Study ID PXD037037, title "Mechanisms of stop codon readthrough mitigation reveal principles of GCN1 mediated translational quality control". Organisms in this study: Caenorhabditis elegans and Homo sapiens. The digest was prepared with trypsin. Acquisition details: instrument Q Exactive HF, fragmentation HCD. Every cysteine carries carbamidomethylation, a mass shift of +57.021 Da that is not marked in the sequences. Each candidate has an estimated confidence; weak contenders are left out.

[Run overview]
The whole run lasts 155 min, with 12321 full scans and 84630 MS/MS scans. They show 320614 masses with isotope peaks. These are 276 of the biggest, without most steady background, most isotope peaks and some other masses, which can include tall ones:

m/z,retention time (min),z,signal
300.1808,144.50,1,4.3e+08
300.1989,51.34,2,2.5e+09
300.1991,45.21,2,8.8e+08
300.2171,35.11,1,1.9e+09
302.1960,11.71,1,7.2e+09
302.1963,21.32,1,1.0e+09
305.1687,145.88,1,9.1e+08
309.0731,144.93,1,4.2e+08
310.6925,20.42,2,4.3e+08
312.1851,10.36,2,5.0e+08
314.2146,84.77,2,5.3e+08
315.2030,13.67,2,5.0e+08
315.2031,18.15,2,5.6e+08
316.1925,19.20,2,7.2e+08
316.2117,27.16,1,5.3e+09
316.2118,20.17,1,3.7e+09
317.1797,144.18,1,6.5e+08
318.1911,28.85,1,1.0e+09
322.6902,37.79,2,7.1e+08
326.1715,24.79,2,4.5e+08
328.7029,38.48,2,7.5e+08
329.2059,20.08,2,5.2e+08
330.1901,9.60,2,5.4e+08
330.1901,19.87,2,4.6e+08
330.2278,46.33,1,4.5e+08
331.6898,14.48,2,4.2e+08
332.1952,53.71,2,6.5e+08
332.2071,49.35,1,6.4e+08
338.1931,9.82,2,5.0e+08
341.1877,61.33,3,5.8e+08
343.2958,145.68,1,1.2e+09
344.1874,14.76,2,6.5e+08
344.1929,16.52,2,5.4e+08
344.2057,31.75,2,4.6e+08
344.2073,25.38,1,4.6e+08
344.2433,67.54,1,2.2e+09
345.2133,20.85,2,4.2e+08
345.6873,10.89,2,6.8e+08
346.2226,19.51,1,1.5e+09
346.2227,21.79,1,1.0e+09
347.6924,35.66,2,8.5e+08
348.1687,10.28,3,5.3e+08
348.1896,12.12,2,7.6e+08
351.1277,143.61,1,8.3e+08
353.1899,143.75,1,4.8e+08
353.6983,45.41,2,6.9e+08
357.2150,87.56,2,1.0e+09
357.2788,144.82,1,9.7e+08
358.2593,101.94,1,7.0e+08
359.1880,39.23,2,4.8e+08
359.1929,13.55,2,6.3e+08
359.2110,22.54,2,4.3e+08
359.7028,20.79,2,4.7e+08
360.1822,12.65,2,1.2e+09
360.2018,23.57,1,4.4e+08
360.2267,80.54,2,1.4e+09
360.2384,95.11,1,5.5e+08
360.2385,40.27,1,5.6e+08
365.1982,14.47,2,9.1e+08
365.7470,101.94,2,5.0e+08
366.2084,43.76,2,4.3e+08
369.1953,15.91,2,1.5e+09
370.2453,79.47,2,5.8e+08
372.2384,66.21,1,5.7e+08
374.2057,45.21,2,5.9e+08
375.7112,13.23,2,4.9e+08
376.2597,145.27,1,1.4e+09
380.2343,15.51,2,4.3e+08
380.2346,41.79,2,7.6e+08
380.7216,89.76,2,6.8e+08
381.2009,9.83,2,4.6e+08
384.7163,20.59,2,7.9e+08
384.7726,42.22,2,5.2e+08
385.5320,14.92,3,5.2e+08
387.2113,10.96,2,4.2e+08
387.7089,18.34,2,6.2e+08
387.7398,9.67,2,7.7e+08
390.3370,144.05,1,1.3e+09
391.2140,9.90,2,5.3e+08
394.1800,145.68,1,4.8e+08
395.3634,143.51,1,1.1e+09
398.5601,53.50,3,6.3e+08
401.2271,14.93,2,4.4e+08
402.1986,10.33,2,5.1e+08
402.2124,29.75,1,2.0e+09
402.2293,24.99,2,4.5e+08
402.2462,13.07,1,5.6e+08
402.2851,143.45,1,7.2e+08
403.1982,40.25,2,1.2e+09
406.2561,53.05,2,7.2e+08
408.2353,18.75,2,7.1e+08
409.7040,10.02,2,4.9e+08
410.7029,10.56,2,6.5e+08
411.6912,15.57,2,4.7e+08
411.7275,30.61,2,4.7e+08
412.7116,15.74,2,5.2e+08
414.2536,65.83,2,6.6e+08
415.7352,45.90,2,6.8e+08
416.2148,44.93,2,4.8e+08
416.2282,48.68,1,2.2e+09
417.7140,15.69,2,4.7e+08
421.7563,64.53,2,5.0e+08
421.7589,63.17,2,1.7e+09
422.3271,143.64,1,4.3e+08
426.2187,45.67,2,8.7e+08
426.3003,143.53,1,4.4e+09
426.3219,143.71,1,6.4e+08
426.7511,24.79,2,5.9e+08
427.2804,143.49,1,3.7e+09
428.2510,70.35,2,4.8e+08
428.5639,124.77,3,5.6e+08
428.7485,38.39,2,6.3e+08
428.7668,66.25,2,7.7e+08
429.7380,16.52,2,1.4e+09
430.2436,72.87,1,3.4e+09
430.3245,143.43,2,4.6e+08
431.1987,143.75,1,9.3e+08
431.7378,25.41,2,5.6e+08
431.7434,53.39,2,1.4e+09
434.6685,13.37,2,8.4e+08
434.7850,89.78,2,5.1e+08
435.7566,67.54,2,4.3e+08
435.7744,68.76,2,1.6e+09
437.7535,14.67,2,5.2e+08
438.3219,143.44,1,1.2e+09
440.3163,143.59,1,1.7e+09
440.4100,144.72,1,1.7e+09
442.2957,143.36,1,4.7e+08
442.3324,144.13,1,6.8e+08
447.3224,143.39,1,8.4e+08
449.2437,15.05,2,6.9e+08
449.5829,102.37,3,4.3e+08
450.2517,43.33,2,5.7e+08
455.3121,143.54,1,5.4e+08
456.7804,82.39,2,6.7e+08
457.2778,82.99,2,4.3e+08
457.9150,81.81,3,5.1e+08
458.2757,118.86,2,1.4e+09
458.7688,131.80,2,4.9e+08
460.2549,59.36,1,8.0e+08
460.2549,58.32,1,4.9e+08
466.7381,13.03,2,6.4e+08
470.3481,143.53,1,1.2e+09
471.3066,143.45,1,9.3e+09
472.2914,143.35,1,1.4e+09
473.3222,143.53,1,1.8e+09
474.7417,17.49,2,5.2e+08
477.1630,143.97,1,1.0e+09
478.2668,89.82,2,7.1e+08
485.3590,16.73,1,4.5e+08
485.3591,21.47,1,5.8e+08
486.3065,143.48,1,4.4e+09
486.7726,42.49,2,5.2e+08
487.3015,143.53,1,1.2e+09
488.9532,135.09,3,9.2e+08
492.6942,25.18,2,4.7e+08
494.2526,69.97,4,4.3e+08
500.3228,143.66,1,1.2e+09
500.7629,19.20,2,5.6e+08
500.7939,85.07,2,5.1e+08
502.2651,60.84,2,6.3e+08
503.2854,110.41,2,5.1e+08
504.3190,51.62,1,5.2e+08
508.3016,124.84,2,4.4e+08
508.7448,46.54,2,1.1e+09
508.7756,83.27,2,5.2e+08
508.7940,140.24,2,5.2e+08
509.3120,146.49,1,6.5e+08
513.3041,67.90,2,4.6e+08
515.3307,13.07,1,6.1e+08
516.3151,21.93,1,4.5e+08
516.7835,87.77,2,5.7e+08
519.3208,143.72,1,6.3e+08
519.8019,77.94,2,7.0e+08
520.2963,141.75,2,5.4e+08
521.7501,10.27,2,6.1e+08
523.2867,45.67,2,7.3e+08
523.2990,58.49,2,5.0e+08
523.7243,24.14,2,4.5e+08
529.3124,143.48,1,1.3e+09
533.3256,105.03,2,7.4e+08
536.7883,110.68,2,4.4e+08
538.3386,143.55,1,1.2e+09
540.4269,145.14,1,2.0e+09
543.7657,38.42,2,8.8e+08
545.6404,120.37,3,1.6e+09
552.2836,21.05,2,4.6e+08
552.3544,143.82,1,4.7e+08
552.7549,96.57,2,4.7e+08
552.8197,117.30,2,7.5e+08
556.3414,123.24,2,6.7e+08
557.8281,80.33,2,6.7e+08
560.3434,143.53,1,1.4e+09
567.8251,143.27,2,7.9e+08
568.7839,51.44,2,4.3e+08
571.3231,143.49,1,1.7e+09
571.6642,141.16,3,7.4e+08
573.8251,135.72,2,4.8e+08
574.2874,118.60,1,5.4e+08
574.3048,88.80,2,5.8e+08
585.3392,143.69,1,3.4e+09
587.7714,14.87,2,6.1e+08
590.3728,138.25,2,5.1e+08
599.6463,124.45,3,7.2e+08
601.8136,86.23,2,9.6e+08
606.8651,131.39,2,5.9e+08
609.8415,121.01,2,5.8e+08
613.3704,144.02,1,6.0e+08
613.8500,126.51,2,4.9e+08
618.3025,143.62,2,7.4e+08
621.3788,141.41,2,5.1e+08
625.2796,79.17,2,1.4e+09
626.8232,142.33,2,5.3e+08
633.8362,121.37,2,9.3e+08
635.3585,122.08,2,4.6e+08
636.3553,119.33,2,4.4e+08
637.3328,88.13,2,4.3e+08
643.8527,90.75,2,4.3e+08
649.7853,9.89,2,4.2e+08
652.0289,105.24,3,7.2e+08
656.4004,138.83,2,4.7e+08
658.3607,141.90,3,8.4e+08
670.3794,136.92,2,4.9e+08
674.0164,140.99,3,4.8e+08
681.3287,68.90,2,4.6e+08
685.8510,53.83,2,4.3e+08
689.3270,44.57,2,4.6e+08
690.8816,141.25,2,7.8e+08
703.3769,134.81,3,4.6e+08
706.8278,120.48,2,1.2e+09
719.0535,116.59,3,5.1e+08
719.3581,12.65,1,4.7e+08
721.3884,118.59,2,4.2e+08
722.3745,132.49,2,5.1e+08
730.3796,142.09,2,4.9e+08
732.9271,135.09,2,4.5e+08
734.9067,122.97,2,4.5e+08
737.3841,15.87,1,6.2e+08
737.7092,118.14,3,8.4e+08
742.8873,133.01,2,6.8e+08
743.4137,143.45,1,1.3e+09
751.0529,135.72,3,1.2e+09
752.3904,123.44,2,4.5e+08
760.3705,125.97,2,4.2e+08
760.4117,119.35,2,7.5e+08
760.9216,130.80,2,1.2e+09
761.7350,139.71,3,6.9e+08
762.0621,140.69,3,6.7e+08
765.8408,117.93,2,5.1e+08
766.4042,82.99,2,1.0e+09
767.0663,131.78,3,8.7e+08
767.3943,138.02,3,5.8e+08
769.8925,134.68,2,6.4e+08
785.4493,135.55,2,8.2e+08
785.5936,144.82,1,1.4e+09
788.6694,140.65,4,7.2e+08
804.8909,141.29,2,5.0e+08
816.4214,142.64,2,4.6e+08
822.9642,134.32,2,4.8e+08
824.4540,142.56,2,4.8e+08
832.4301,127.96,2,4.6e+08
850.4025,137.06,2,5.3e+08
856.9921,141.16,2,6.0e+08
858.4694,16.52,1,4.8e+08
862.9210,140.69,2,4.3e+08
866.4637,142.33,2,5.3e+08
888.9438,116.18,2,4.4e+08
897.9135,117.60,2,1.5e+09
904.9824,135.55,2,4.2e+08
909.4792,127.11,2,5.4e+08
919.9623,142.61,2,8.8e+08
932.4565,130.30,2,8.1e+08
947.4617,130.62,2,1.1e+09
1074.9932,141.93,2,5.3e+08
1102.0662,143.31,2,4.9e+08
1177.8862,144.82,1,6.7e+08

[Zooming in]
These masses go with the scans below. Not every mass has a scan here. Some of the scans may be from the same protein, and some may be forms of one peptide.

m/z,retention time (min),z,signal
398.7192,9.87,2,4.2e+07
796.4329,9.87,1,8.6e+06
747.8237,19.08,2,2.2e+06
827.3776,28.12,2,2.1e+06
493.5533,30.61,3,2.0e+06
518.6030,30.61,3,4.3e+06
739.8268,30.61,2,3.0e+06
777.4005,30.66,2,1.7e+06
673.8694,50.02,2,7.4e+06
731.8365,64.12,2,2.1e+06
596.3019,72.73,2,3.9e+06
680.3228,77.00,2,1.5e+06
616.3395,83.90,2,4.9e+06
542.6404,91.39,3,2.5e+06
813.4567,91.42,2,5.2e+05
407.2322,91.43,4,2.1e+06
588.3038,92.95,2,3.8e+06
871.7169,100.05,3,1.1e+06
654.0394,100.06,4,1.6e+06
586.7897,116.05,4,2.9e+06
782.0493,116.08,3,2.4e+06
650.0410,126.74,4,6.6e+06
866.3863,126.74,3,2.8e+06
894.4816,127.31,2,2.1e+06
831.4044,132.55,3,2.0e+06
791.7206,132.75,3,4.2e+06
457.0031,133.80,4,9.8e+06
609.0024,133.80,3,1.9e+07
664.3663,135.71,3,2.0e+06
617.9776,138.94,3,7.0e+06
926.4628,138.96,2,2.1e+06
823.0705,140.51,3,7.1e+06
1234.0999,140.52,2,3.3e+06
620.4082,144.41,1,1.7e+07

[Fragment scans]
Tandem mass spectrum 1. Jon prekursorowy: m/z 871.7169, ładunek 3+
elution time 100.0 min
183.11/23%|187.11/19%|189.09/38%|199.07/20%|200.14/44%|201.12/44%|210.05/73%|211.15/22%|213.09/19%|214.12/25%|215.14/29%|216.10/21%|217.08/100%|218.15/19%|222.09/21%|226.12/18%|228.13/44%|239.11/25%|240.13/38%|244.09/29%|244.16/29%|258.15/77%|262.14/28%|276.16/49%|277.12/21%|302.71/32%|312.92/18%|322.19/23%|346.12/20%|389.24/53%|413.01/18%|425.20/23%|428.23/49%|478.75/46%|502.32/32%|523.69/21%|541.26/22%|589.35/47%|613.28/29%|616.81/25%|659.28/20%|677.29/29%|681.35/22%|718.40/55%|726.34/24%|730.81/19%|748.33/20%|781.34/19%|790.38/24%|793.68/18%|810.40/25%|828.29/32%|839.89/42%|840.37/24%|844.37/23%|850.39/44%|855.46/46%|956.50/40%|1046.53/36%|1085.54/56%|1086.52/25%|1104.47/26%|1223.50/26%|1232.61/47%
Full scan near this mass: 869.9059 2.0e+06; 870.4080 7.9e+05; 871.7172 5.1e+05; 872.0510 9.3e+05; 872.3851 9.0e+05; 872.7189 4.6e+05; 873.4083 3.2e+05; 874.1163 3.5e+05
Putative peptide: TDEEDTHAM[Oxidation]STFFETHESLLEK (99%)
Source protein: Probable Hsp90 co-chaperone cdc37 (cdc-37, O02108)
Ions assigned:
mz,ion
217.08,b2
258.15,y2-H2O
1085.54,y9
718.40,y6
389.24,y3
428.23,y7^2
276.16,y2
589.35,y5
1232.61,y10
478.75,y8^2
855.46,y7
201.12,internal SL
956.50,y8
189.09,a2
828.29,b7
502.32,y4
239.11,internal TH
616.81,y10^2
183.11,internal SL-H2O
681.35,y11-H2O^2
523.69,b9^2
277.12,internal FE
199.07,b2-H2O
346.12,b3

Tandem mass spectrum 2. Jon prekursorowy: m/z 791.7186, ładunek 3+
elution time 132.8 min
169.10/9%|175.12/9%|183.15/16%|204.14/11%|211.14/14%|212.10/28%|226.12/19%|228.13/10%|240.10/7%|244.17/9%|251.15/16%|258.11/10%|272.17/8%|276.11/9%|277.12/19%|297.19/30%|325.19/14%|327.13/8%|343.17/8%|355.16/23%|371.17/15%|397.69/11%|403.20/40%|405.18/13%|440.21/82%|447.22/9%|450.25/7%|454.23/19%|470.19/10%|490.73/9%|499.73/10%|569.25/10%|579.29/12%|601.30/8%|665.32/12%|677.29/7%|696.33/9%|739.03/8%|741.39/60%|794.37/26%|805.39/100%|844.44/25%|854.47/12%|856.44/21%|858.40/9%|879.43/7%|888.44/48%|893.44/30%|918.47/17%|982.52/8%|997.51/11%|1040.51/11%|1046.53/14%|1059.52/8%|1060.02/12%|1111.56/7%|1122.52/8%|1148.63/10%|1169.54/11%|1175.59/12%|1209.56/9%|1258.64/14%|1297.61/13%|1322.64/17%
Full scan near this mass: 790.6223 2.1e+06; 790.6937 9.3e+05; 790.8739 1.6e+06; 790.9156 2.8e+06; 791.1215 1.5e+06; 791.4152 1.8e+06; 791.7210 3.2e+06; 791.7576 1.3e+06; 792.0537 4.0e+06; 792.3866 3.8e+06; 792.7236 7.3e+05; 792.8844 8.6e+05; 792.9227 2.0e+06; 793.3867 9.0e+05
Putative peptide: SAPGGIDPQEVFEQLPEEM[Oxidation]RK (90%)
Source protein: Probable Hsp90 co-chaperone cdc37 (cdc-37, O02108)
Ions assigned:
mz,ion
805.39,y6
440.21,internal PGGID
741.39,y6-CH4SO
888.44,y14^2
403.20,y6^2
212.10,internal PGG
355.16,internal PQE
856.44,y14-CH4SO^2
454.23,internal IDPQ
226.12,internal APG
1322.64,y10
918.47,y7
1258.64,y10-CH4SO
1046.53,y8
325.19,internal PGGI
405.18,internal FEQ
1060.02,y18^2 isotope
579.29,y4
854.47,y7-CH4SO
470.19,internal DPQE
228.13,a3
1059.52,y18^2
739.03,y19^3
601.30,internal PQEVF
450.25,y3
879.43,y14-H2O^2

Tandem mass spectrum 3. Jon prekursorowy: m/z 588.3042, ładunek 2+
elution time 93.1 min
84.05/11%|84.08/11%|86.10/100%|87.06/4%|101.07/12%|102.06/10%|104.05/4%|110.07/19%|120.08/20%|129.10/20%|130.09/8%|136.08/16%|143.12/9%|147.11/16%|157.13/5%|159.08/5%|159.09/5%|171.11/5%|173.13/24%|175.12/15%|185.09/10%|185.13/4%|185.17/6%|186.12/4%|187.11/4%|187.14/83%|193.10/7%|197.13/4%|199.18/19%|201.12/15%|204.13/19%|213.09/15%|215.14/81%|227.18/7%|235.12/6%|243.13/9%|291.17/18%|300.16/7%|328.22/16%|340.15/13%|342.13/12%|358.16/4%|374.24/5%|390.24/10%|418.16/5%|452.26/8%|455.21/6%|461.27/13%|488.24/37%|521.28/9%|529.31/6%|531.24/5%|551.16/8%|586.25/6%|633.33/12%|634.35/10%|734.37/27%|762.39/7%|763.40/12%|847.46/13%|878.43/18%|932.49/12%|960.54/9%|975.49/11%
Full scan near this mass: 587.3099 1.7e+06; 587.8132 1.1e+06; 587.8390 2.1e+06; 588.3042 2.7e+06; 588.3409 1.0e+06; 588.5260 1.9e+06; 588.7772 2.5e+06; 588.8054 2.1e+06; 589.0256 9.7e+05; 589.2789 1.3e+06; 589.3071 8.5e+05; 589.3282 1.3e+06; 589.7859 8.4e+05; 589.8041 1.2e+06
Putative peptide: LSPDELMVSGK (99%)
Source protein: Transthyretin-like family protein (ttr-8, Q95Y93)
Ions assigned:
mz,ion
86.10,immonium L/I
488.24,y9^2
173.13,a2
129.10,y1-H2O
204.13,y2
291.17,y3
878.43,y8
147.11,y1
201.12,b2
763.40,y7
342.13,internal PDE
84.08,immonium K-NH3
975.49,y9
84.05,immonium E-H2O
390.24,y4
634.35,y6
102.06,immonium E
521.28,y5
130.09,y1-NH3
455.21,internal PDEL
186.12,y2-H2O
187.11,y2-NH3
358.16,internal DEL
104.05,immonium M
Looks chimeric with: TLLITGDSGIGK, 2+, precursor 587.84. Ions: b2 215.14, b3 328.22, y4 374.24, y5 461.27, y8 734.37, y9 847.46, y10 960.54

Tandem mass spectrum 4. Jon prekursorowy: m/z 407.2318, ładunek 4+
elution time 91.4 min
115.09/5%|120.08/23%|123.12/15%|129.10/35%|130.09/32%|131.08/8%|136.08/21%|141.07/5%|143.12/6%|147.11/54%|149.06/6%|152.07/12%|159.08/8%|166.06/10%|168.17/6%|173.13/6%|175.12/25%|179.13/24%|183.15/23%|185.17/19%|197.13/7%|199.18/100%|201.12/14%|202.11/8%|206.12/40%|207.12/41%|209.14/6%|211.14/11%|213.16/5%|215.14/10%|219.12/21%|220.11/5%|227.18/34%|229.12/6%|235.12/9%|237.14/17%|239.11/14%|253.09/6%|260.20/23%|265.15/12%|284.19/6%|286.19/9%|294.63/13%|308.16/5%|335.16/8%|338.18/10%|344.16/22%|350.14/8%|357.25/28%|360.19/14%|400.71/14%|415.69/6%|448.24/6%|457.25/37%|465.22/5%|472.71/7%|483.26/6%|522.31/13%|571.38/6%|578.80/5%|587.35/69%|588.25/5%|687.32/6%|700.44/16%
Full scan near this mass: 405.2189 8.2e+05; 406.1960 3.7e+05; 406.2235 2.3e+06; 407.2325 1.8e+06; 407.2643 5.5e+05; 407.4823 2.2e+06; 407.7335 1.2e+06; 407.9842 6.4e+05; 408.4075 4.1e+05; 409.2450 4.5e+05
Putative peptide: LIVHTPHDLENPLK (90%)
Source protein: Myosin motor domain-containing protein (hum-4, Q20456)
Ions assigned:
mz,ion
199.18,a2
147.11,y1
457.25,b8^2
129.10,y1-H2O
227.18,b2
130.09,y1-NH3
357.25,y3
179.13,y3^2
260.20,y2
338.18,internal VHT
350.14,internal PHD
448.24,b8-H2O^2
483.26,y8^2

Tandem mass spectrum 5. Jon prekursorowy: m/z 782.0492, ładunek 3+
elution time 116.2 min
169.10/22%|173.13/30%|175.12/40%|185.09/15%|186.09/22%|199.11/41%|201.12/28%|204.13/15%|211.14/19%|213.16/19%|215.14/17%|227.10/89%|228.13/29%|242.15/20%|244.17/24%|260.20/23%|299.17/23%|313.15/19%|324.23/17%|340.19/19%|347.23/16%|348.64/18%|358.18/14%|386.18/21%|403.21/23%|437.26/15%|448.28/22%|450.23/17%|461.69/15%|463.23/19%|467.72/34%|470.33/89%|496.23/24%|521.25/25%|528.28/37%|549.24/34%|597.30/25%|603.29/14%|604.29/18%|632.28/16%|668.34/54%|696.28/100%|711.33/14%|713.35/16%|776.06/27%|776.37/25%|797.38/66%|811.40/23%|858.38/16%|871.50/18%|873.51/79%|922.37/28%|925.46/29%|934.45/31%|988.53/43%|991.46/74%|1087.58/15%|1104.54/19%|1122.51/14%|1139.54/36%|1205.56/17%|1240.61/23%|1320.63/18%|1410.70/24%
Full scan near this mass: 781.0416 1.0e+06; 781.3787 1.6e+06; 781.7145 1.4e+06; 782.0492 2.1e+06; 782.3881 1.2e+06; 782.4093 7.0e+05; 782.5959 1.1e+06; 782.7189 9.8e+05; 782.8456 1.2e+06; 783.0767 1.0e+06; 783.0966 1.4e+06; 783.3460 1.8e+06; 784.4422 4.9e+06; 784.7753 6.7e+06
Putative peptide: ERLEPWNVDTIGHEAFSTSR (99%)
Source protein: Probable Hsp90 co-chaperone cdc37 (cdc-37, O02108)
Ions assigned:
mz,ion
991.46,y9
797.38,y7
668.34,y6
175.12,y1
528.28,b4
1139.54,b9
467.72,y8^2
934.45,y8
925.46,b7
776.06,prec-H2O^3
776.37,prec-NH3^3
597.30,y5
1410.70,b12
496.23,y9^2
1240.61,b10
811.40,b6
1104.54,y10
340.19,internal LEP
463.23,b7^2
1320.63,y12
450.23,y4
1122.51,b9-NH3
603.29,y11^2

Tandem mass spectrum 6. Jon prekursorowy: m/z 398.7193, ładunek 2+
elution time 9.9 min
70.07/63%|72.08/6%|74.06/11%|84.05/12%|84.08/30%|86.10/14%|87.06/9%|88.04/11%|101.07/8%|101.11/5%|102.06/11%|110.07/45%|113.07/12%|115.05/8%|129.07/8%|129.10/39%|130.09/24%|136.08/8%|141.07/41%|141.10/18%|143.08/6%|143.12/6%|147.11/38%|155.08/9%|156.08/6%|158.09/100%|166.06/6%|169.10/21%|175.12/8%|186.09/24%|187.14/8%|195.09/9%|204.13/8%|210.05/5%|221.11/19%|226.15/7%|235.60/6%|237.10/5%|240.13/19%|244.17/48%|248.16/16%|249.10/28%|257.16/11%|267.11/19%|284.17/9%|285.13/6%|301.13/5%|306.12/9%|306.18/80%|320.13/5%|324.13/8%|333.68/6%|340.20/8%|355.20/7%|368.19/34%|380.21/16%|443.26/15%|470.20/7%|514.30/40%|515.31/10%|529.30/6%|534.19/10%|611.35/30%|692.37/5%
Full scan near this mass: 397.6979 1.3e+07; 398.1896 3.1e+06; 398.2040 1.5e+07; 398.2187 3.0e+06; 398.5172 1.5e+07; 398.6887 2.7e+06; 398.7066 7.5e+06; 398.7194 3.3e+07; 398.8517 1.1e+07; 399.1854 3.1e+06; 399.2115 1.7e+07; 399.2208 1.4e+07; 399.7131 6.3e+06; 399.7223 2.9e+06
Putative peptide: NAPAAQPK (98%)
Source protein: Serine/threonine-protein phosphatase PP1-beta (gsp-2, P48727)
Ions assigned:
mz,ion
158.09,a2
306.18,y6^2
70.07,immonium P
244.17,y2
514.30,y5
129.10,y1-H2O
147.11,y1
368.19,internal PAAQ
611.35,y6
84.08,immonium K-NH3
130.09,y1-NH3
186.09,b2
169.10,internal AP
240.13,internal APA
141.10,internal AP-CO
443.26,y4
84.05,immonium Q-NH3
87.06,a1
101.07,immonium Q
355.20,y3-NH3
226.15,y2-H2O
143.08,internal AA
101.11,immonium K

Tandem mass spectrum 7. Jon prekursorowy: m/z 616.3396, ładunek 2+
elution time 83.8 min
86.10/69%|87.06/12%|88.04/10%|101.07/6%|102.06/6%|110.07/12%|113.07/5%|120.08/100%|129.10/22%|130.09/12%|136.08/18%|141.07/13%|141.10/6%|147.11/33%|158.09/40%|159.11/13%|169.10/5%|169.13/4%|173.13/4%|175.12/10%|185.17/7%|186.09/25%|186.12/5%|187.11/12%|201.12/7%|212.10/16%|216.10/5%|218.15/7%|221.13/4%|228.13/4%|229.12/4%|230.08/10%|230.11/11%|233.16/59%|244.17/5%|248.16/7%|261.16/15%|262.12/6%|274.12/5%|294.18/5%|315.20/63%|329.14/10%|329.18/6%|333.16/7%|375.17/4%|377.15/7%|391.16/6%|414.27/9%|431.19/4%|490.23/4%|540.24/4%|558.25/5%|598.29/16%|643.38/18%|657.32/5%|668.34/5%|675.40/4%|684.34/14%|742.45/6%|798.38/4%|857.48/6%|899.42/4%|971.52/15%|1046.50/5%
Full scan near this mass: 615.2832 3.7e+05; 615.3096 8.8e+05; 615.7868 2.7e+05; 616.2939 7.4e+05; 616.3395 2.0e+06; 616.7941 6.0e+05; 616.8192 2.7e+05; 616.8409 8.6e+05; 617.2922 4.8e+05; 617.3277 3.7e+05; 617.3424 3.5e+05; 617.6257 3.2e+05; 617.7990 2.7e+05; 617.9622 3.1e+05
Putative peptide: LFNDVTQVPAK (99%)
Source protein: Profilin-1 (pfn-1, Q9XW16)
Ions assigned:
mz,ion
120.08,immonium F
86.10,immonium L/I
315.20,y3
233.16,a2
147.11,y1
129.10,y1-H2O
643.38,y6
212.10,internal TQ-H2O
261.16,b2
971.52,y9
130.09,y1-NH3
87.06,immonium N
230.11,internal TQ
329.14,internal NDV
230.08,internal ND
88.04,immonium D
414.27,y4
218.15,y2
377.15,internal FND
201.12,y2-NH3
742.45,y7
329.18,internal VTQ
101.07,immonium Q
141.10,internal PA-CO
262.12,internal FN
857.48,y8
169.10,internal PA
228.13,internal QV
490.23,b4

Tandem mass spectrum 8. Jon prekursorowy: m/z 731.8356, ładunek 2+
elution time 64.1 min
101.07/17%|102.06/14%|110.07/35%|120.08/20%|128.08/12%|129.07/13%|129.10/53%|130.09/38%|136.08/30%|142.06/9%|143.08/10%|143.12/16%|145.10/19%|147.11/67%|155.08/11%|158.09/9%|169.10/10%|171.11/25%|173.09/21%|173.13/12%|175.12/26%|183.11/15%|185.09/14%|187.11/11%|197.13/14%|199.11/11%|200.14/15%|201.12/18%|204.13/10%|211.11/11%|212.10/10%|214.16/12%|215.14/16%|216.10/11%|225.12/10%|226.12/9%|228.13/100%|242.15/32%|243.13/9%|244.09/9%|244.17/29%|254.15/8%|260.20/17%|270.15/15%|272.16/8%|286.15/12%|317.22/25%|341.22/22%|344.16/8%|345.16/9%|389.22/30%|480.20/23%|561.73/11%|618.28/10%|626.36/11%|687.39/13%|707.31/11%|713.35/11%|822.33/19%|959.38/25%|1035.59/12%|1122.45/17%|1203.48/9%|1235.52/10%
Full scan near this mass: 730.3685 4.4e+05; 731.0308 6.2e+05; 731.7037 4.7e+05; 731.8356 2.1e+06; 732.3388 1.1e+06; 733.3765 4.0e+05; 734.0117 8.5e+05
Putative peptide: INIYHDCDDGIK (95%)
Source protein: Transthyretin-like family protein (ttr-8, Q95Y93)
Ions assigned:
mz,ion
228.13,b2
147.11,y1
129.10,y1-H2O
130.09,y1-NH3
110.07,immonium H
136.08,immonium Y
959.38,y8
317.22,y3
171.11,internal GI
480.20,y8^2
341.22,b3
822.33,y7
260.20,y2
1122.45,y9
143.12,internal GI-CO
200.14,a2
707.31,y6
561.73,y9^2
211.11,b2-NH3
618.28,y10^2
1235.52,y10
345.16,y6-H2O^2
1203.48,b10

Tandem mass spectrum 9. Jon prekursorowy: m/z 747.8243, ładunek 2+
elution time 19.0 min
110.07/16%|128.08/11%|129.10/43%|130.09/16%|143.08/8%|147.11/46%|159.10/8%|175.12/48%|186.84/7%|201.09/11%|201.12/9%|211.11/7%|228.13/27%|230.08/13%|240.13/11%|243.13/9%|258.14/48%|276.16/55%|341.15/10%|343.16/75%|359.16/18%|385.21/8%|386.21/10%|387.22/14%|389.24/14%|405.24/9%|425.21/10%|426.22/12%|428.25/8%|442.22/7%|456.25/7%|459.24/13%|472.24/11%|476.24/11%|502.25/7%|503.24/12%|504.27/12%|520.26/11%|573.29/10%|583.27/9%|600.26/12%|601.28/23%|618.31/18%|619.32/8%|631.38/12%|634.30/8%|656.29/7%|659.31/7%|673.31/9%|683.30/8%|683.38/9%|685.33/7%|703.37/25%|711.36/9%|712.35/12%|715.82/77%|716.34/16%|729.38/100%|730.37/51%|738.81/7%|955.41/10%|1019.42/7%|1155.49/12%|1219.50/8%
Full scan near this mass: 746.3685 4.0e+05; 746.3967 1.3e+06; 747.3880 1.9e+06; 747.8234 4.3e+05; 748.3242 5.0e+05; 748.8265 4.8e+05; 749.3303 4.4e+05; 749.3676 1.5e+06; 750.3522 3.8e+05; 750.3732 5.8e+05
Putative peptide: RDAAM[Oxidation]EEAEAEEK (90%)
Source protein: Probable Hsp90 co-chaperone cdc37 (cdc-37, O02108)
Ions assigned:
mz,ion
715.82,prec-CH4SO^2
276.16,y2
258.14,y2-H2O
147.11,y1
129.10,y1-H2O
130.09,y1-NH3
1155.49,b11-CH4SO
476.24,y4
955.41,b9-CH4SO
1219.50,b11
1019.42,b9
738.81,prec-H2O^2

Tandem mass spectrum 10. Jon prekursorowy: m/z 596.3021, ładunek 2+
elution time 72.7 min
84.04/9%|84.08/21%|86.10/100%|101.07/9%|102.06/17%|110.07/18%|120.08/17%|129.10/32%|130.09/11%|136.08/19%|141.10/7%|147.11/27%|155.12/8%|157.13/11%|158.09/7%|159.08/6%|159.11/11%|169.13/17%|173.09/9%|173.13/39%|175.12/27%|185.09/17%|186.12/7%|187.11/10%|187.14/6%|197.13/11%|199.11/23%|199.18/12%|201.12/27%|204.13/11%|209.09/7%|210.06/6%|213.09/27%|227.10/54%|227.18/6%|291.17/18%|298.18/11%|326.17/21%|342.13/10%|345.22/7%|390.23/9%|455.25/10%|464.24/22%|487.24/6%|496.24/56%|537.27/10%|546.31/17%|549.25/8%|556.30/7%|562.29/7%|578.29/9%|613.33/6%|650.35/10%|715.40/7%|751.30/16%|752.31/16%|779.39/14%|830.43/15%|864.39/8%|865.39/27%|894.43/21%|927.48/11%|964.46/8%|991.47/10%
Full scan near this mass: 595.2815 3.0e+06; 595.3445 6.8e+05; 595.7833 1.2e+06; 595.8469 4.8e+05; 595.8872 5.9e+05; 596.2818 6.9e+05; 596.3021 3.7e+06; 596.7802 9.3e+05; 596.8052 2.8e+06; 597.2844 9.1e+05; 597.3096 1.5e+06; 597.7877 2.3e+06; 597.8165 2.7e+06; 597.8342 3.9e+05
Against scan 3, this peptide measures about 16.00 Da heavier. The peaks in common include scan 3's b2, y1, y2, y3 and y4. Moved by the same mass: scan 3's y5 to 537.27, y6 to 650.35, y7 to 779.39, y8 to 894.43, y9 to 991.47.
Putative peptide: LSPDELM[Oxidation]VSGK (99%)
Source protein: Transthyretin-like family protein (ttr-8, Q95Y93)
Ions assigned:
mz,ion
86.10,immonium L/I
496.24,y9^2
173.13,a2
129.10,y1-H2O
147.11,y1
201.12,b2
464.24,y9-CH4SO^2
84.08,immonium K-NH3
894.43,y8
291.17,y3
102.06,immonium E
779.39,y7
298.18,b3
130.09,y1-NH3
204.13,y2
927.48,y9-CH4SO
342.13,internal PDE
650.35,y6
991.47,y9
187.11,y2-NH3
537.27,y5
390.23,y4
84.04,immonium E-H2O
715.40,y7-CH4SO
186.12,y2-H2O
487.24,y9-H2O^2

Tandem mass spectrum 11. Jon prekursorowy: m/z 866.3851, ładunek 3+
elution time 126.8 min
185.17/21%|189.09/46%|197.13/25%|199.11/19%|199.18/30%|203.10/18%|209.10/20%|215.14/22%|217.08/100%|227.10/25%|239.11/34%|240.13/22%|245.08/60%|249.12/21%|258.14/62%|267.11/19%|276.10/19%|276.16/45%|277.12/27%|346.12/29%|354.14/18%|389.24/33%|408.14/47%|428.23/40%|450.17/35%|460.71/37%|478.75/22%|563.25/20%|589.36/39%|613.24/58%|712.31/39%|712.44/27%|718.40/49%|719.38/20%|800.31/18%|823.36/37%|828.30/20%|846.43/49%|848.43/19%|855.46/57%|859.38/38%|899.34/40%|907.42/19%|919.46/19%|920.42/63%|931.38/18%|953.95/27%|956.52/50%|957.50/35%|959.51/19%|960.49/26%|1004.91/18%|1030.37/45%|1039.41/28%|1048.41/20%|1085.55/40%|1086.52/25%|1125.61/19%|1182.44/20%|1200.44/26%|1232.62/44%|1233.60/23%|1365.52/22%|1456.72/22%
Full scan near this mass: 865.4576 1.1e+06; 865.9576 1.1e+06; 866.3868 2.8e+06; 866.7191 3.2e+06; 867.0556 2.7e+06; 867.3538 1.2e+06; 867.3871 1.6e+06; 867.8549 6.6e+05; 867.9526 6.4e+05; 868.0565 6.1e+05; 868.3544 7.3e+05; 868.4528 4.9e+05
Relative to scan 1, this peptide measures about 16.00 Da lighter. The peaks in common include that scan's y5, y6, y7, y7^2, y8, y8^2, y9 and y10.
Putative peptide: TDEEDTHAMSTFFETHESLLEK (99%)
Source protein: Probable Hsp90 co-chaperone cdc37 (cdc-37, O02108)
Ions assigned:
mz,ion
217.08,b2
258.14,y2-H2O
245.08,internal DE
855.46,y7
956.52,y8
718.40,y6
189.09,a2
276.16,y2
1030.37,b9
1232.62,y10
1085.55,y9
899.34,b8
428.23,y7^2
589.36,y5
450.17,b8^2
239.11,internal TH
389.24,y3
346.12,b3
1039.41,b18-H2O^2
953.95,y16^2
277.12,internal FE
1200.44,b11-H2O
1365.52,b12
478.75,y8^2
249.12,internal TF
209.10,internal HA
1048.41,b18^2
828.30,b7
267.11,internal HE
931.38,b16-H2O^2
1004.91,b17^2
800.31,a7
354.14,internal DTH

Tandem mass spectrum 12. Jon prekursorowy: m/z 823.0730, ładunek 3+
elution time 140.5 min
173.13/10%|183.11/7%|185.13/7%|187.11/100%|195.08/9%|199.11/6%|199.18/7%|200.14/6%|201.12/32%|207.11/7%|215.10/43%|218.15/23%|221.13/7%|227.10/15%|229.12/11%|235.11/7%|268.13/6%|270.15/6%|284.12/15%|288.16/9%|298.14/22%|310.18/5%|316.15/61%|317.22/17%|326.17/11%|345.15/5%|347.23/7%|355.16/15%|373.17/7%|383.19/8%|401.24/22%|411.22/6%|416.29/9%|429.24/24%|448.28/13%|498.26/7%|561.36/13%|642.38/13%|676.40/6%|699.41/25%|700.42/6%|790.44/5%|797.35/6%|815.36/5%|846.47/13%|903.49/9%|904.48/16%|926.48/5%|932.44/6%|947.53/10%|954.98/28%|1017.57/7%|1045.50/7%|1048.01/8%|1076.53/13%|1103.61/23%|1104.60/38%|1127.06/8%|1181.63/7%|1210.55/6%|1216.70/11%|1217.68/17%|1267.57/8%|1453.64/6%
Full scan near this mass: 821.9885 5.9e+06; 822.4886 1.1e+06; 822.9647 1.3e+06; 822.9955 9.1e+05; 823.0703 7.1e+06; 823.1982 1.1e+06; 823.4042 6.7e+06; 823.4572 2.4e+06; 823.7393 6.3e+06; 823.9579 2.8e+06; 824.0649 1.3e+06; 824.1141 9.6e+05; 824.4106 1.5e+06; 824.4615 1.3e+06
Putative peptide: DVTGWGENDRGVSFTFGPEVVAK (99%)
Source protein: Serine/threonine-protein phosphatase PP1-beta (gsp-2, P48727)
Ions assigned:
mz,ion
187.11,a2
316.15,b3
215.10,b2
201.12,y2-NH3
954.98,y18^2
699.41,y7
218.15,y2
298.14,b3-H2O
317.22,y3
355.16,b4-H2O
284.12,internal GPE
227.10,internal PE
1076.53,y20^2
846.47,y8
642.38,y6
229.12,internal EV
326.17,internal PEV
947.53,y9
416.29,y4
288.16,a3
1127.06,y21^2
1048.01,y19^2
1181.63,y11
207.11,internal SF-CO
373.17,b4
235.11,internal SF
199.11,internal PE-CO
200.14,y2-H2O
926.48,y17^2

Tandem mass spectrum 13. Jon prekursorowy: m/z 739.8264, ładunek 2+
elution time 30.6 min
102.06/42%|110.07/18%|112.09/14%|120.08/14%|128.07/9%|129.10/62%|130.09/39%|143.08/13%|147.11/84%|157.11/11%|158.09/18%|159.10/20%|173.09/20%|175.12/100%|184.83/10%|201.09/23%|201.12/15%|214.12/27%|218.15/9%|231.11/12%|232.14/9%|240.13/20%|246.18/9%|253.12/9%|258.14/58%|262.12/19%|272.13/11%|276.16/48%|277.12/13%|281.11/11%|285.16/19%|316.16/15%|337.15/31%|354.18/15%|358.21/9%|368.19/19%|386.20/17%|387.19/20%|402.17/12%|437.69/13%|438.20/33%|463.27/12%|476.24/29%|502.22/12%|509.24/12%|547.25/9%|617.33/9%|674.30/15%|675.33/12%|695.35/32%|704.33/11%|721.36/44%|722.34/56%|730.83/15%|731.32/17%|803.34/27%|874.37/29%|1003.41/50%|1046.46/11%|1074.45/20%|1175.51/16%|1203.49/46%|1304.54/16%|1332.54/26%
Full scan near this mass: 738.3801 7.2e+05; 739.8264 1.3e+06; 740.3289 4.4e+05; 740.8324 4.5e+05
Compared with scan 9, the neutral mass is about 16.00 Da lighter. Shared peaks include that scan's y1, y2 and y4. Shifted by that mass: that scan's b9 to 1003.41, b11 to 1203.49.
Putative peptide: RDAAMEEAEAEEK (99%)
Source protein: Probable Hsp90 co-chaperone cdc37 (cdc-37, O02108)
Ions assigned:
mz,ion
147.11,y1
129.10,y1-H2O
258.14,y2-H2O
1003.41,b9
276.16,y2
1203.49,b11
102.06,immonium E
130.09,y1-NH3
476.24,y4
874.37,b8
803.34,b7
1332.54,b12
387.19,y3-H2O
1074.45,b10
731.32,prec-NH3^2
1175.51,a11
1304.54,y12-H2O
674.30,b6
730.83,prec-H2O^2
112.09,immonium R-NH3
437.69,b8^2
402.17,b7^2
502.22,b9^2
272.13,b2
1046.46,a10

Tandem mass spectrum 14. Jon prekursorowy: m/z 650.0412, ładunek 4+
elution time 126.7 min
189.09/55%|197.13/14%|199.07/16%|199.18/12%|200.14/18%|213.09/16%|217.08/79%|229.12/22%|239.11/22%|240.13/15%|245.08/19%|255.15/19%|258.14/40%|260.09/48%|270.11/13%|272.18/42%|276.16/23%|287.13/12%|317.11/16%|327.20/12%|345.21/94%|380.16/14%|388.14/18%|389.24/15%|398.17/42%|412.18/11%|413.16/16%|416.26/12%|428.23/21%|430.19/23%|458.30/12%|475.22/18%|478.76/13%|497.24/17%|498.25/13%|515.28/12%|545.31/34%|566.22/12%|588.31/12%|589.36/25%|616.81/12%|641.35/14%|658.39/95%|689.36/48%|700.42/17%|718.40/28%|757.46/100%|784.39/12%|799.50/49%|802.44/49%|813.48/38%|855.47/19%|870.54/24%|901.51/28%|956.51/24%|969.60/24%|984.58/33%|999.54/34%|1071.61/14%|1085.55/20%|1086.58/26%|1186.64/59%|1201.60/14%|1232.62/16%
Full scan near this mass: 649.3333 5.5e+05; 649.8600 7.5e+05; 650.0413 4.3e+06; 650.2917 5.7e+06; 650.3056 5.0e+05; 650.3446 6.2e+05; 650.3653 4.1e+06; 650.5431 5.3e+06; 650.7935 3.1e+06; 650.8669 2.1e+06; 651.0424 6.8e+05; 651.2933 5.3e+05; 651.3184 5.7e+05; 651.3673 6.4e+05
The same neutral mass as scan 11, in a different charge state and at about the same time. Recurring here: that scan's y5, y6, y7, y7^2, y8, y8^2, y9 and y10.
Putative peptide: TDEEDTHAMSTFFETHESLLEK (90%)
Source protein: Probable Hsp90 co-chaperone cdc37 (cdc-37, O02108)
Ions assigned:
mz,ion
217.08,b2
189.09,a2
258.14,y2-H2O
718.40,y6
589.36,y5
956.51,y8
276.16,y2
428.23,y7^2
1085.55,y9
855.47,y7
199.07,b2-H2O
1232.62,y10
389.24,y3
478.76,y8^2
784.39,y13^2
616.81,y10^2

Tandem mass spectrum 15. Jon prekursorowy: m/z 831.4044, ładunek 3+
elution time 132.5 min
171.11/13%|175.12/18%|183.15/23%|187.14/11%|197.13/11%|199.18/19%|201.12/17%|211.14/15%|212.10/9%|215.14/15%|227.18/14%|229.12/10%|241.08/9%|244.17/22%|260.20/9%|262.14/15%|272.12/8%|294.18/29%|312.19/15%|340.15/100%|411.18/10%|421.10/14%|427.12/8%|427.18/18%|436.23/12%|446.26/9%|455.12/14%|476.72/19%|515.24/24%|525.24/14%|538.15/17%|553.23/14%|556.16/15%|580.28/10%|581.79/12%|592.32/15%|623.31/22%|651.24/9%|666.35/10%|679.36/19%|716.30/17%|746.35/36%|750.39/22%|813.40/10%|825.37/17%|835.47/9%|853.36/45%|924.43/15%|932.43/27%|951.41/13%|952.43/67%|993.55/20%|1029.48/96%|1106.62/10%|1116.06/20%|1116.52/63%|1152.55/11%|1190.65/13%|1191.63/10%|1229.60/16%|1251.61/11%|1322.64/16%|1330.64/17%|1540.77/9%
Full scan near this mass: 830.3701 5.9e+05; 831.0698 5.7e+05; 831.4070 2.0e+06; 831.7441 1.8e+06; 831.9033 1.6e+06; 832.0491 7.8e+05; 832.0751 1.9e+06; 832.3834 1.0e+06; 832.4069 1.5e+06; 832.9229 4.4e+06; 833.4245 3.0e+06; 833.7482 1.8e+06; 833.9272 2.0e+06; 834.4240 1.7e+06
Putative peptide: DATQHYHVPLTLSPWGYSTYR (99%)
Source protein: Probable 5-hydroxyisourate hydrolase R09H10.3 (R09H10.3, Q21882)
Ions assigned:
mz,ion
1029.48,y8
952.43,b8
1116.52,y9
853.36,b7
746.35,y6
294.18,internal PLT-H2O
932.43,y7
515.24,y8^2
183.15,internal PL-CO
623.31,b11-H2O^2
476.72,b8^2
427.18,b7^2
175.12,y1
201.12,internal LS
716.30,b6
825.37,a7
1330.64,y11
1229.60,y10
215.14,internal LT
924.43,a8
211.14,internal PL
312.19,internal PLT
525.24,b9^2
553.23,b5
581.79,b10^2
187.14,internal LT-CO
197.13,internal VP
1540.77,y13

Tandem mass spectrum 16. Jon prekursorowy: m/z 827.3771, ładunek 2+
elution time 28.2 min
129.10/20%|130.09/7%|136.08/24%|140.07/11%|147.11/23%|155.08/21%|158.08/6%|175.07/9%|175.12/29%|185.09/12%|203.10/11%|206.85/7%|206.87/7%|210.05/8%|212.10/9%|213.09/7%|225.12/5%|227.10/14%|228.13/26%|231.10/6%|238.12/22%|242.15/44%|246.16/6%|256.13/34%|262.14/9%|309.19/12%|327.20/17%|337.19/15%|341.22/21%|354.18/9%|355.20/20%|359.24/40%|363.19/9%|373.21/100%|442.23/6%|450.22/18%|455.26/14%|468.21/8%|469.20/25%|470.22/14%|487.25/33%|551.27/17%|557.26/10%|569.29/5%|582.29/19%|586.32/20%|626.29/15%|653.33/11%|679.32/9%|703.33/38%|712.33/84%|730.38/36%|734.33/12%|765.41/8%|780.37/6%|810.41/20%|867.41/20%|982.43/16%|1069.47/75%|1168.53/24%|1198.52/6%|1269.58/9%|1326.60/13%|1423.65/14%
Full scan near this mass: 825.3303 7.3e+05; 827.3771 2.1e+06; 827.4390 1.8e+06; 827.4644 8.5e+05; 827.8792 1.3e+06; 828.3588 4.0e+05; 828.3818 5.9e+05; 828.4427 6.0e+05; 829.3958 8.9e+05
Putative peptide: ETPGTVSDSTQTSTDK (99%)
Source protein: Oxysterol-binding protein (obr-4, O01686)
Ions assigned:
mz,ion
712.33,y14^2
1069.47,y10
703.33,y14-H2O^2
256.13,internal TPG
1168.53,y11
147.11,y1
238.12,internal TPG-H2O
355.20,internal PGTV
129.10,y1-H2O
867.41,y8
450.22,y4
551.27,y5
982.43,y9
626.29,y12-H2O^2
1423.65,y14
1326.60,y13
203.10,a2
557.26,internal PGTVSD
1269.58,y12
363.19,y3
679.32,y6
262.14,y2
468.21,b5-H2O
130.09,y1-NH3
213.09,b2-H2O
442.23,internal PGTVS
231.10,b2
780.37,y7

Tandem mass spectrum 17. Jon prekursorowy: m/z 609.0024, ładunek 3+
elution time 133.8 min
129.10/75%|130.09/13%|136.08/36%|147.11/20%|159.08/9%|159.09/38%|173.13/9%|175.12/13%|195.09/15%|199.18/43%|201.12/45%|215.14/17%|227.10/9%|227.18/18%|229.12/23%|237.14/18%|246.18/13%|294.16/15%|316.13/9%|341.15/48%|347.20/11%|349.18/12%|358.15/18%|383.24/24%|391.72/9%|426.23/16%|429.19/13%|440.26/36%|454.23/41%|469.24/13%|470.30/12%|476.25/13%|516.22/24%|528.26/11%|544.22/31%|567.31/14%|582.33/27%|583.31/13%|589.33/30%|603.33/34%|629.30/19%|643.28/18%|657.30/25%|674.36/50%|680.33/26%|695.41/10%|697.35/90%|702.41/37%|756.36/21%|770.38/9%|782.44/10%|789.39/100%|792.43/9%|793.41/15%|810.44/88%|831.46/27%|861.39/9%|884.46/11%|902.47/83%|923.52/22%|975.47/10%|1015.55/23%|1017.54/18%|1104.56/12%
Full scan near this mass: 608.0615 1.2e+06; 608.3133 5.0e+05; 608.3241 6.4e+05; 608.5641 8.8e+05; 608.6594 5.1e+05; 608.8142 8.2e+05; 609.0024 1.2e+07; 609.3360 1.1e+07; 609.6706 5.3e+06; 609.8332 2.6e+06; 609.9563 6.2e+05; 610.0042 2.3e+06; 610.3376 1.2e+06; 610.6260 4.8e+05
Putative peptide: DLKPENILLDAYGHVK (99%)
Source protein: Ribosomal protein S6 kinase beta (rsks-1, Q9NAH6)
Ions assigned:
mz,ion
789.39,y7
697.35,b6
810.44,b7
902.47,y8
129.10,y1-H2O
674.36,y6
341.15,internal PEN
201.12,a2
199.18,internal IL-CO
454.23,internal PENI
440.26,y4
136.08,immonium Y
603.33,y5
680.33,b6-NH3
383.24,y3
1015.55,y9
229.12,b2
923.52,b8
147.11,y1
237.14,internal HV
358.15,internal YGH
227.18,internal IL
793.41,b7-NH3
195.09,internal GH
294.16,internal GHV
567.31,b10-H2O^2
130.09,y1-NH3
469.24,internal KPEN
429.19,internal AYGH
246.18,y2
583.31,b5
349.18,b6^2
884.46,y8-H2O
782.44,a7
227.10,internal PE
792.43,b7-H2O

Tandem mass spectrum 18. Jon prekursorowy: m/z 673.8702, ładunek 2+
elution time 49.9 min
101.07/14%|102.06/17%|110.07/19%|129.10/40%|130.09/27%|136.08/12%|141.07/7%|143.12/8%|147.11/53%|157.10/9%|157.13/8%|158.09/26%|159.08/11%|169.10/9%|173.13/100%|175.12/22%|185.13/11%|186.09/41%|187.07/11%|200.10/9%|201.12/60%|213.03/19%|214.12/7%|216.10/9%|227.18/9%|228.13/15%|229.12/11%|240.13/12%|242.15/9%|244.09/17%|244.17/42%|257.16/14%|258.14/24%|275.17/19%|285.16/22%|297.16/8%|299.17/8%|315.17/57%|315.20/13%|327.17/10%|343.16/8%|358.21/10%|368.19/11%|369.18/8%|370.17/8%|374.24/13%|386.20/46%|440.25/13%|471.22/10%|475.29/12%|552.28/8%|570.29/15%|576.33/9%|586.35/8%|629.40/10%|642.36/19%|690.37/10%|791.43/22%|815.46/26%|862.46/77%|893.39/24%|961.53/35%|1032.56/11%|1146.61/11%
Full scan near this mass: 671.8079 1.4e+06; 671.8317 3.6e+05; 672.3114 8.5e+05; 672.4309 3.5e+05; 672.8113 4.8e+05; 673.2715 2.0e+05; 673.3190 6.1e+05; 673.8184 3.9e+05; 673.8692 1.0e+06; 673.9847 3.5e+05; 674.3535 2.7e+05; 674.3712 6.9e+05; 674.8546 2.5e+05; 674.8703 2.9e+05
Putative peptide: SLNAVATNTTVQK (99%)
Source protein: Probable Hsp90 co-chaperone cdc37 (cdc-37, O02108)
Ions assigned:
mz,ion
173.13,a2
862.46,y8
201.12,b2
315.17,b3
147.11,y1
386.20,b4
186.09,internal NA
129.10,y1-H2O
961.53,y9
130.09,y1-NH3
158.09,internal NA-CO
258.14,y2-NH3
285.16,internal NAV
791.43,y7
275.17,y2
228.13,internal LN
101.07,immonium Q
257.16,y2-H2O
374.24,y3
475.29,y4
1146.61,y11
1032.56,y10
368.19,b4-H2O
690.37,y6
358.21,a4
576.33,y5
216.10,internal TN
242.15,internal AVA
297.16,b3-H2O
299.17,internal LNA
369.18,b4-NH3

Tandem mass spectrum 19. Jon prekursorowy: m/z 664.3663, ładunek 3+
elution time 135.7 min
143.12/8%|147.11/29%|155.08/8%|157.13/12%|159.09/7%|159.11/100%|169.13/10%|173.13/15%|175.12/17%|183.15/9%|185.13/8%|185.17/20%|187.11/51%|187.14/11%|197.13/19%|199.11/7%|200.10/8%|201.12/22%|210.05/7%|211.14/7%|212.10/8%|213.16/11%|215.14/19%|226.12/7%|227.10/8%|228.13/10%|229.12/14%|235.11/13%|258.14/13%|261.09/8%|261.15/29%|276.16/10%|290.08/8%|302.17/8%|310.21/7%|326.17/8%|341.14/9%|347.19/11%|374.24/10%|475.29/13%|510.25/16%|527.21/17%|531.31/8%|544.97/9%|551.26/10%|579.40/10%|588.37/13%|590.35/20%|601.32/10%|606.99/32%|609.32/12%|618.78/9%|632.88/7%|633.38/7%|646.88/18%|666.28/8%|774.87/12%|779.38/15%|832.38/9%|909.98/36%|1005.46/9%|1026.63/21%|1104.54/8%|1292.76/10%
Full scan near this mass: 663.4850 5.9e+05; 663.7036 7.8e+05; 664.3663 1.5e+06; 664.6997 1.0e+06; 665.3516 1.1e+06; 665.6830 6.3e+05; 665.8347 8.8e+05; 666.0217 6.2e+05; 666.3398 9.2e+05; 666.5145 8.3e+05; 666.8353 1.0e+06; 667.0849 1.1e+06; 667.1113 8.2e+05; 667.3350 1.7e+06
Putative peptide: SVVEN[Deamidated]GHQLPEVILTINK (75%); else SVVENGHQ[Deamidated]LPEVILTINK (5%)
Source protein: Myosin motor domain-containing protein (hum-4, Q20456), if the peptide is right
Ions assigned (best match):
mz,ion
159.11,a2
187.11,b2
261.15,y2
147.11,y1
1026.63,y9
475.29,y4
588.37,y5
374.24,y3
326.17,internal PEV

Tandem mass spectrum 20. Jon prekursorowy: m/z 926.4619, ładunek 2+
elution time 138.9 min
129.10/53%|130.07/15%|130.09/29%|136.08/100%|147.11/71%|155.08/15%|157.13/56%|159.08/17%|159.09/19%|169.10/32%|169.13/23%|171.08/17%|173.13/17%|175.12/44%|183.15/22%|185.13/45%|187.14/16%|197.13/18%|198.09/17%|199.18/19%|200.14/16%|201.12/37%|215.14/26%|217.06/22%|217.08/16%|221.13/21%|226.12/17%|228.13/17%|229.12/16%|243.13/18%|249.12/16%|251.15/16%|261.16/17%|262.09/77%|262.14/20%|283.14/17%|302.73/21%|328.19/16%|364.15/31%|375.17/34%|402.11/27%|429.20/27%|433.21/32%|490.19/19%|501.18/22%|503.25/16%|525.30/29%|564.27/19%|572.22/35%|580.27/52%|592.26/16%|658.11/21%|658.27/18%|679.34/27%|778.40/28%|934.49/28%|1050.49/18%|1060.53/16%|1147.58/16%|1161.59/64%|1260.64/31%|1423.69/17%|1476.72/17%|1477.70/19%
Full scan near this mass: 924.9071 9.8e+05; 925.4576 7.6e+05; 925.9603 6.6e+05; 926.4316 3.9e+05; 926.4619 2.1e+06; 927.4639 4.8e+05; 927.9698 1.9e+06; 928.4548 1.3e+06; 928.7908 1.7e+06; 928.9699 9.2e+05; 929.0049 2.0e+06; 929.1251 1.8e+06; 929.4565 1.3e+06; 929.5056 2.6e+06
Putative peptide: ALEDYVTSEVNHLSFK (90%)
Source protein: Myosin motor domain-containing protein (hum-4, Q20456)
Ions assigned:
mz,ion
136.08,immonium Y
147.11,y1
1161.59,y10
157.13,a2
129.10,y1-H2O
185.13,b2
1260.64,y11
130.09,y1-NH3
429.20,b4
564.27,a5
1060.53,y9
592.26,b5

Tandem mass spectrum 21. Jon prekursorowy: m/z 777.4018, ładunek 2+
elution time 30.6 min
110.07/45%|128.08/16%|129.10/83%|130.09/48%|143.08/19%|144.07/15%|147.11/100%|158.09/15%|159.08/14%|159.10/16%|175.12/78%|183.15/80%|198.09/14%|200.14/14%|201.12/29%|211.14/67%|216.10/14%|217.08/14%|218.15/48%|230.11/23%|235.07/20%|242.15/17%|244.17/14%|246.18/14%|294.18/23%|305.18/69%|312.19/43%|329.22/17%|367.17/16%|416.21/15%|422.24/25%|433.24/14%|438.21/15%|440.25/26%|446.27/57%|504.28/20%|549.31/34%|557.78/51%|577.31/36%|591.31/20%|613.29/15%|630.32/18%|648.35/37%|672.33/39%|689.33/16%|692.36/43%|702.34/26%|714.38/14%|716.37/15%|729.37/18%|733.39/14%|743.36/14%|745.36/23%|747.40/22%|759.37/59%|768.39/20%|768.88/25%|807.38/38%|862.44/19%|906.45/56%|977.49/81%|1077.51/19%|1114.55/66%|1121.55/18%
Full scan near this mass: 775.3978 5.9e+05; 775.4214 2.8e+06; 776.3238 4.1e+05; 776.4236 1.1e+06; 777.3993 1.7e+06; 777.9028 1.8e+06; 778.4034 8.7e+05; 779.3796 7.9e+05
Putative peptide: PLTQHAVDTSAQSAK (99%)
Source protein: RRM domain-containing protein (hrpc-1, Q9TZI2)
Ions assigned:
mz,ion
147.11,y1
129.10,y1-H2O
977.49,y10
183.15,a2
305.18,y3
211.14,b2
1114.55,y11
906.45,y9
557.78,y11^2
130.09,y1-NH3
218.15,y2
110.07,immonium H
692.36,y7
312.19,b3
672.33,y13^2
807.38,y8
648.35,b6
577.31,b5
549.31,a5
201.12,y2-NH3
440.25,b4
768.88,prec-NH3^2
422.24,b4-H2O
230.11,internal TQ
294.18,b3-H2O
768.39,prec-H2O^2
504.28,y5
591.31,y6
862.44,b8
1121.55,b11
367.17,internal TQH
438.21,internal TQHA
416.21,y4-NH3
613.29,y12-NH3^2
198.09,internal QS-H2O
159.08,internal SA
216.10,internal QS
217.08,internal DT
433.24,y4
200.14,y2-H2O

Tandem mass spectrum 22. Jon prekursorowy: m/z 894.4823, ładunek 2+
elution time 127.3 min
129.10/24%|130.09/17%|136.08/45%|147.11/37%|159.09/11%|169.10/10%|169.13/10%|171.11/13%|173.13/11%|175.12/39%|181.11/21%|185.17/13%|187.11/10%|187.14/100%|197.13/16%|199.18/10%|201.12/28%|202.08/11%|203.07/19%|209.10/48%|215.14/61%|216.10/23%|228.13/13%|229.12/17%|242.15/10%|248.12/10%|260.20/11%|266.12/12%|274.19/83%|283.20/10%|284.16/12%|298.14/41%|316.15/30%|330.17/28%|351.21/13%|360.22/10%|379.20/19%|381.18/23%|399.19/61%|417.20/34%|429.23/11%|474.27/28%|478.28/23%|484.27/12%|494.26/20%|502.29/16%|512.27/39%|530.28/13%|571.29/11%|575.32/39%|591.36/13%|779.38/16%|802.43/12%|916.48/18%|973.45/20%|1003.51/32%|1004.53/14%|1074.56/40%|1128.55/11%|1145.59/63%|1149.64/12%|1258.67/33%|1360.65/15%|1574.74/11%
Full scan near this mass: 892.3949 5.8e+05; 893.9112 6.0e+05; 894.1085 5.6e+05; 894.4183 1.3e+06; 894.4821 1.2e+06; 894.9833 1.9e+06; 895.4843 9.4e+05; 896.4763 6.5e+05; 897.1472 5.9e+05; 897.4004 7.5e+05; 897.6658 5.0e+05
Putative peptide: TIDSLIAASNNLTNNVK (99%)
Source protein: Oxysterol-binding protein (obr-4, O01686)
Ions assigned:
mz,ion
187.14,a2
1145.59,y11
399.19,b4-H2O
215.14,b2
298.14,internal IDS-H2O
1074.56,y10
512.27,b5-H2O
575.32,y5
147.11,y1
417.20,b4
1258.67,y12
1003.51,y9
316.15,internal IDS
330.17,b3
474.27,y4
201.12,internal SL
129.10,y1-H2O
216.10,internal TN
203.07,internal DS
916.48,y8
130.09,y1-NH3
229.12,internal ID
197.13,b2-H2O
502.29,a5
530.28,b5
228.13,internal NL
802.43,y7
173.13,internal SL-CO
202.08,internal SN
1128.55,y11-NH3
360.22,y3

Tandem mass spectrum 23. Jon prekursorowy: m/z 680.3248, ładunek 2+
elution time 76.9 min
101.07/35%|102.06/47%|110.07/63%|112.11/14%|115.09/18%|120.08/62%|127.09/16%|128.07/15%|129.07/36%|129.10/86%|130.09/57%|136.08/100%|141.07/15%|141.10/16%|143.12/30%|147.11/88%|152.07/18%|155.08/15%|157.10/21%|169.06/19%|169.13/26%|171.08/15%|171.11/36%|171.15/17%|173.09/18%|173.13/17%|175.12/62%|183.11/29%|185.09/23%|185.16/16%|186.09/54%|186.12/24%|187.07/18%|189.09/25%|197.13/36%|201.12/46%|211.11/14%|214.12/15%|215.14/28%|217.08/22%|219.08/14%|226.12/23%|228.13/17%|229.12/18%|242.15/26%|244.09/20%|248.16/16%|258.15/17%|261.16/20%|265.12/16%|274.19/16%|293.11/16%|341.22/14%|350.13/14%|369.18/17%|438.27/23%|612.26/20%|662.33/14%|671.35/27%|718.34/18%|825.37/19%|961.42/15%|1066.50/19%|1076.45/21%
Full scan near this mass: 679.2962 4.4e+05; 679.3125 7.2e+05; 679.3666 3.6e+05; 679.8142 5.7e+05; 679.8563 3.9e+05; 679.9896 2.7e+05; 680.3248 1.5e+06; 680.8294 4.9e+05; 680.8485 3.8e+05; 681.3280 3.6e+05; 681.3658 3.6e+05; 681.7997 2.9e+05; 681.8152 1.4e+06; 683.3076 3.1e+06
Putative peptide: LGIDNEDEALDR (90%)
Source protein: MARVEL domain-containing protein (CELE_Y79H2A.2, Q9U1R9)
Ions assigned:
mz,ion
175.12,y1
102.06,immonium E
171.11,b2
143.12,a2
1076.45,y9
718.34,y6
961.42,y8

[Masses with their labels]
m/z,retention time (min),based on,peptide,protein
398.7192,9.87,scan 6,NAPAAQPK,gsp-2
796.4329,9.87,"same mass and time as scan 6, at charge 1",NAPAAQPK,gsp-2
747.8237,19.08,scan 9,RDAAM[Oxidation]EEAEAEEK,cdc-37
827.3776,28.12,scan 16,ETPGTVSDSTQTSTDK,obr-4
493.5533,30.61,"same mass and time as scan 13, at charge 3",RDAAMEEAEAEEK,cdc-37
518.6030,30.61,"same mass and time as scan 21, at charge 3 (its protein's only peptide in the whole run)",PLTQHAVDTSAQSAK,hrpc-1 (rests on one peptide)
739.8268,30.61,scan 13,RDAAMEEAEAEEK,cdc-37
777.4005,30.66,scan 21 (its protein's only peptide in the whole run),PLTQHAVDTSAQSAK,hrpc-1 (rests on one peptide)
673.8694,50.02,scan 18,SLNAVATNTTVQK,cdc-37
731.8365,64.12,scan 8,INIYHDCDDGIK,ttr-8
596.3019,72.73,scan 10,LSPDELM[Oxidation]VSGK,ttr-8
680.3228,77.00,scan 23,LGIDNEDEALDR,MARVEL domain-containing protein (Q9U1R9)
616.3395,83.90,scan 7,LFNDVTQVPAK,pfn-1
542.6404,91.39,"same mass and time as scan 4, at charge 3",LIVHTPHDLENPLK,hum-4
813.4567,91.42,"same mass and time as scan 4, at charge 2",LIVHTPHDLENPLK,hum-4
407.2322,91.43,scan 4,LIVHTPHDLENPLK,hum-4
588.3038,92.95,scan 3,LSPDELMVSGK,ttr-8
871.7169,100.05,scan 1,TDEEDTHAM[Oxidation]STFFETHESLLEK,cdc-37
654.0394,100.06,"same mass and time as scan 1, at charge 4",TDEEDTHAM[Oxidation]STFFETHESLLEK,cdc-37
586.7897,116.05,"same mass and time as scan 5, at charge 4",ERLEPWNVDTIGHEAFSTSR,cdc-37
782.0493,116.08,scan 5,ERLEPWNVDTIGHEAFSTSR,cdc-37
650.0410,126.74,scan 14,TDEEDTHAMSTFFETHESLLEK,cdc-37
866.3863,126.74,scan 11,TDEEDTHAMSTFFETHESLLEK,cdc-37
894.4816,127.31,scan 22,TIDSLIAASNNLTNNVK,obr-4
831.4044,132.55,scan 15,DATQHYHVPLTLSPWGYSTYR,R09H10.3
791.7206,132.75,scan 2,SAPGGIDPQEVFEQLPEEM[Oxidation]RK,cdc-37
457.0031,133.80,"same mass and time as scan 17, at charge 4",DLKPENILLDAYGHVK,rsks-1
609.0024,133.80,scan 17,DLKPENILLDAYGHVK,rsks-1
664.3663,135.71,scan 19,SVVEN[Deamidated]GHQLPEVILTINK (uncertain),"hum-4, if the peptide is right"
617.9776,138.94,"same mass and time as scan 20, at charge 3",ALEDYVTSEVNHLSFK,hum-4
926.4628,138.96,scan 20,ALEDYVTSEVNHLSFK,hum-4
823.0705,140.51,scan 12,DVTGWGENDRGVSFTFGPEVVAK,gsp-2
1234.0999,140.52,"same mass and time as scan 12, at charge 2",DVTGWGENDRGVSFTFGPEVVAK,gsp-2
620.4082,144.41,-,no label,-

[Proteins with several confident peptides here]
- Scans 1, 2, 5, 9, 11, 13, 14 and 18: 5 peptides of Probable Hsp90 co-chaperone cdc37 (cdc-37, O02108). These scans cover residues 105-124, 138-159, 224-236, 272-284 and 290-310 of its 370 residues.
- Scans 3, 8 and 10: 2 peptides of Transthyretin-like family protein (ttr-8, Q95Y93). These scans cover residues 49-59 and 82-93 of its 138 residues.
- Scans 4 and 20: 2 peptides of Myosin motor domain-containing protein (hum-4, Q20456). These scans cover residues 1896-1909 and 1977-1992 of its 2577 residues. Scan 19 may belong here too.
- Scans 6 and 12: 2 peptides of Serine/threonine-protein phosphatase PP1-beta (gsp-2, P48727). These scans cover residues 211-233 and 321-328 of its 333 residues.
- Scans 16 and 22: 2 peptides of Oxysterol-binding protein (obr-4, O01686). These scans cover residues 148-164 and 201-216 of its 676 residues.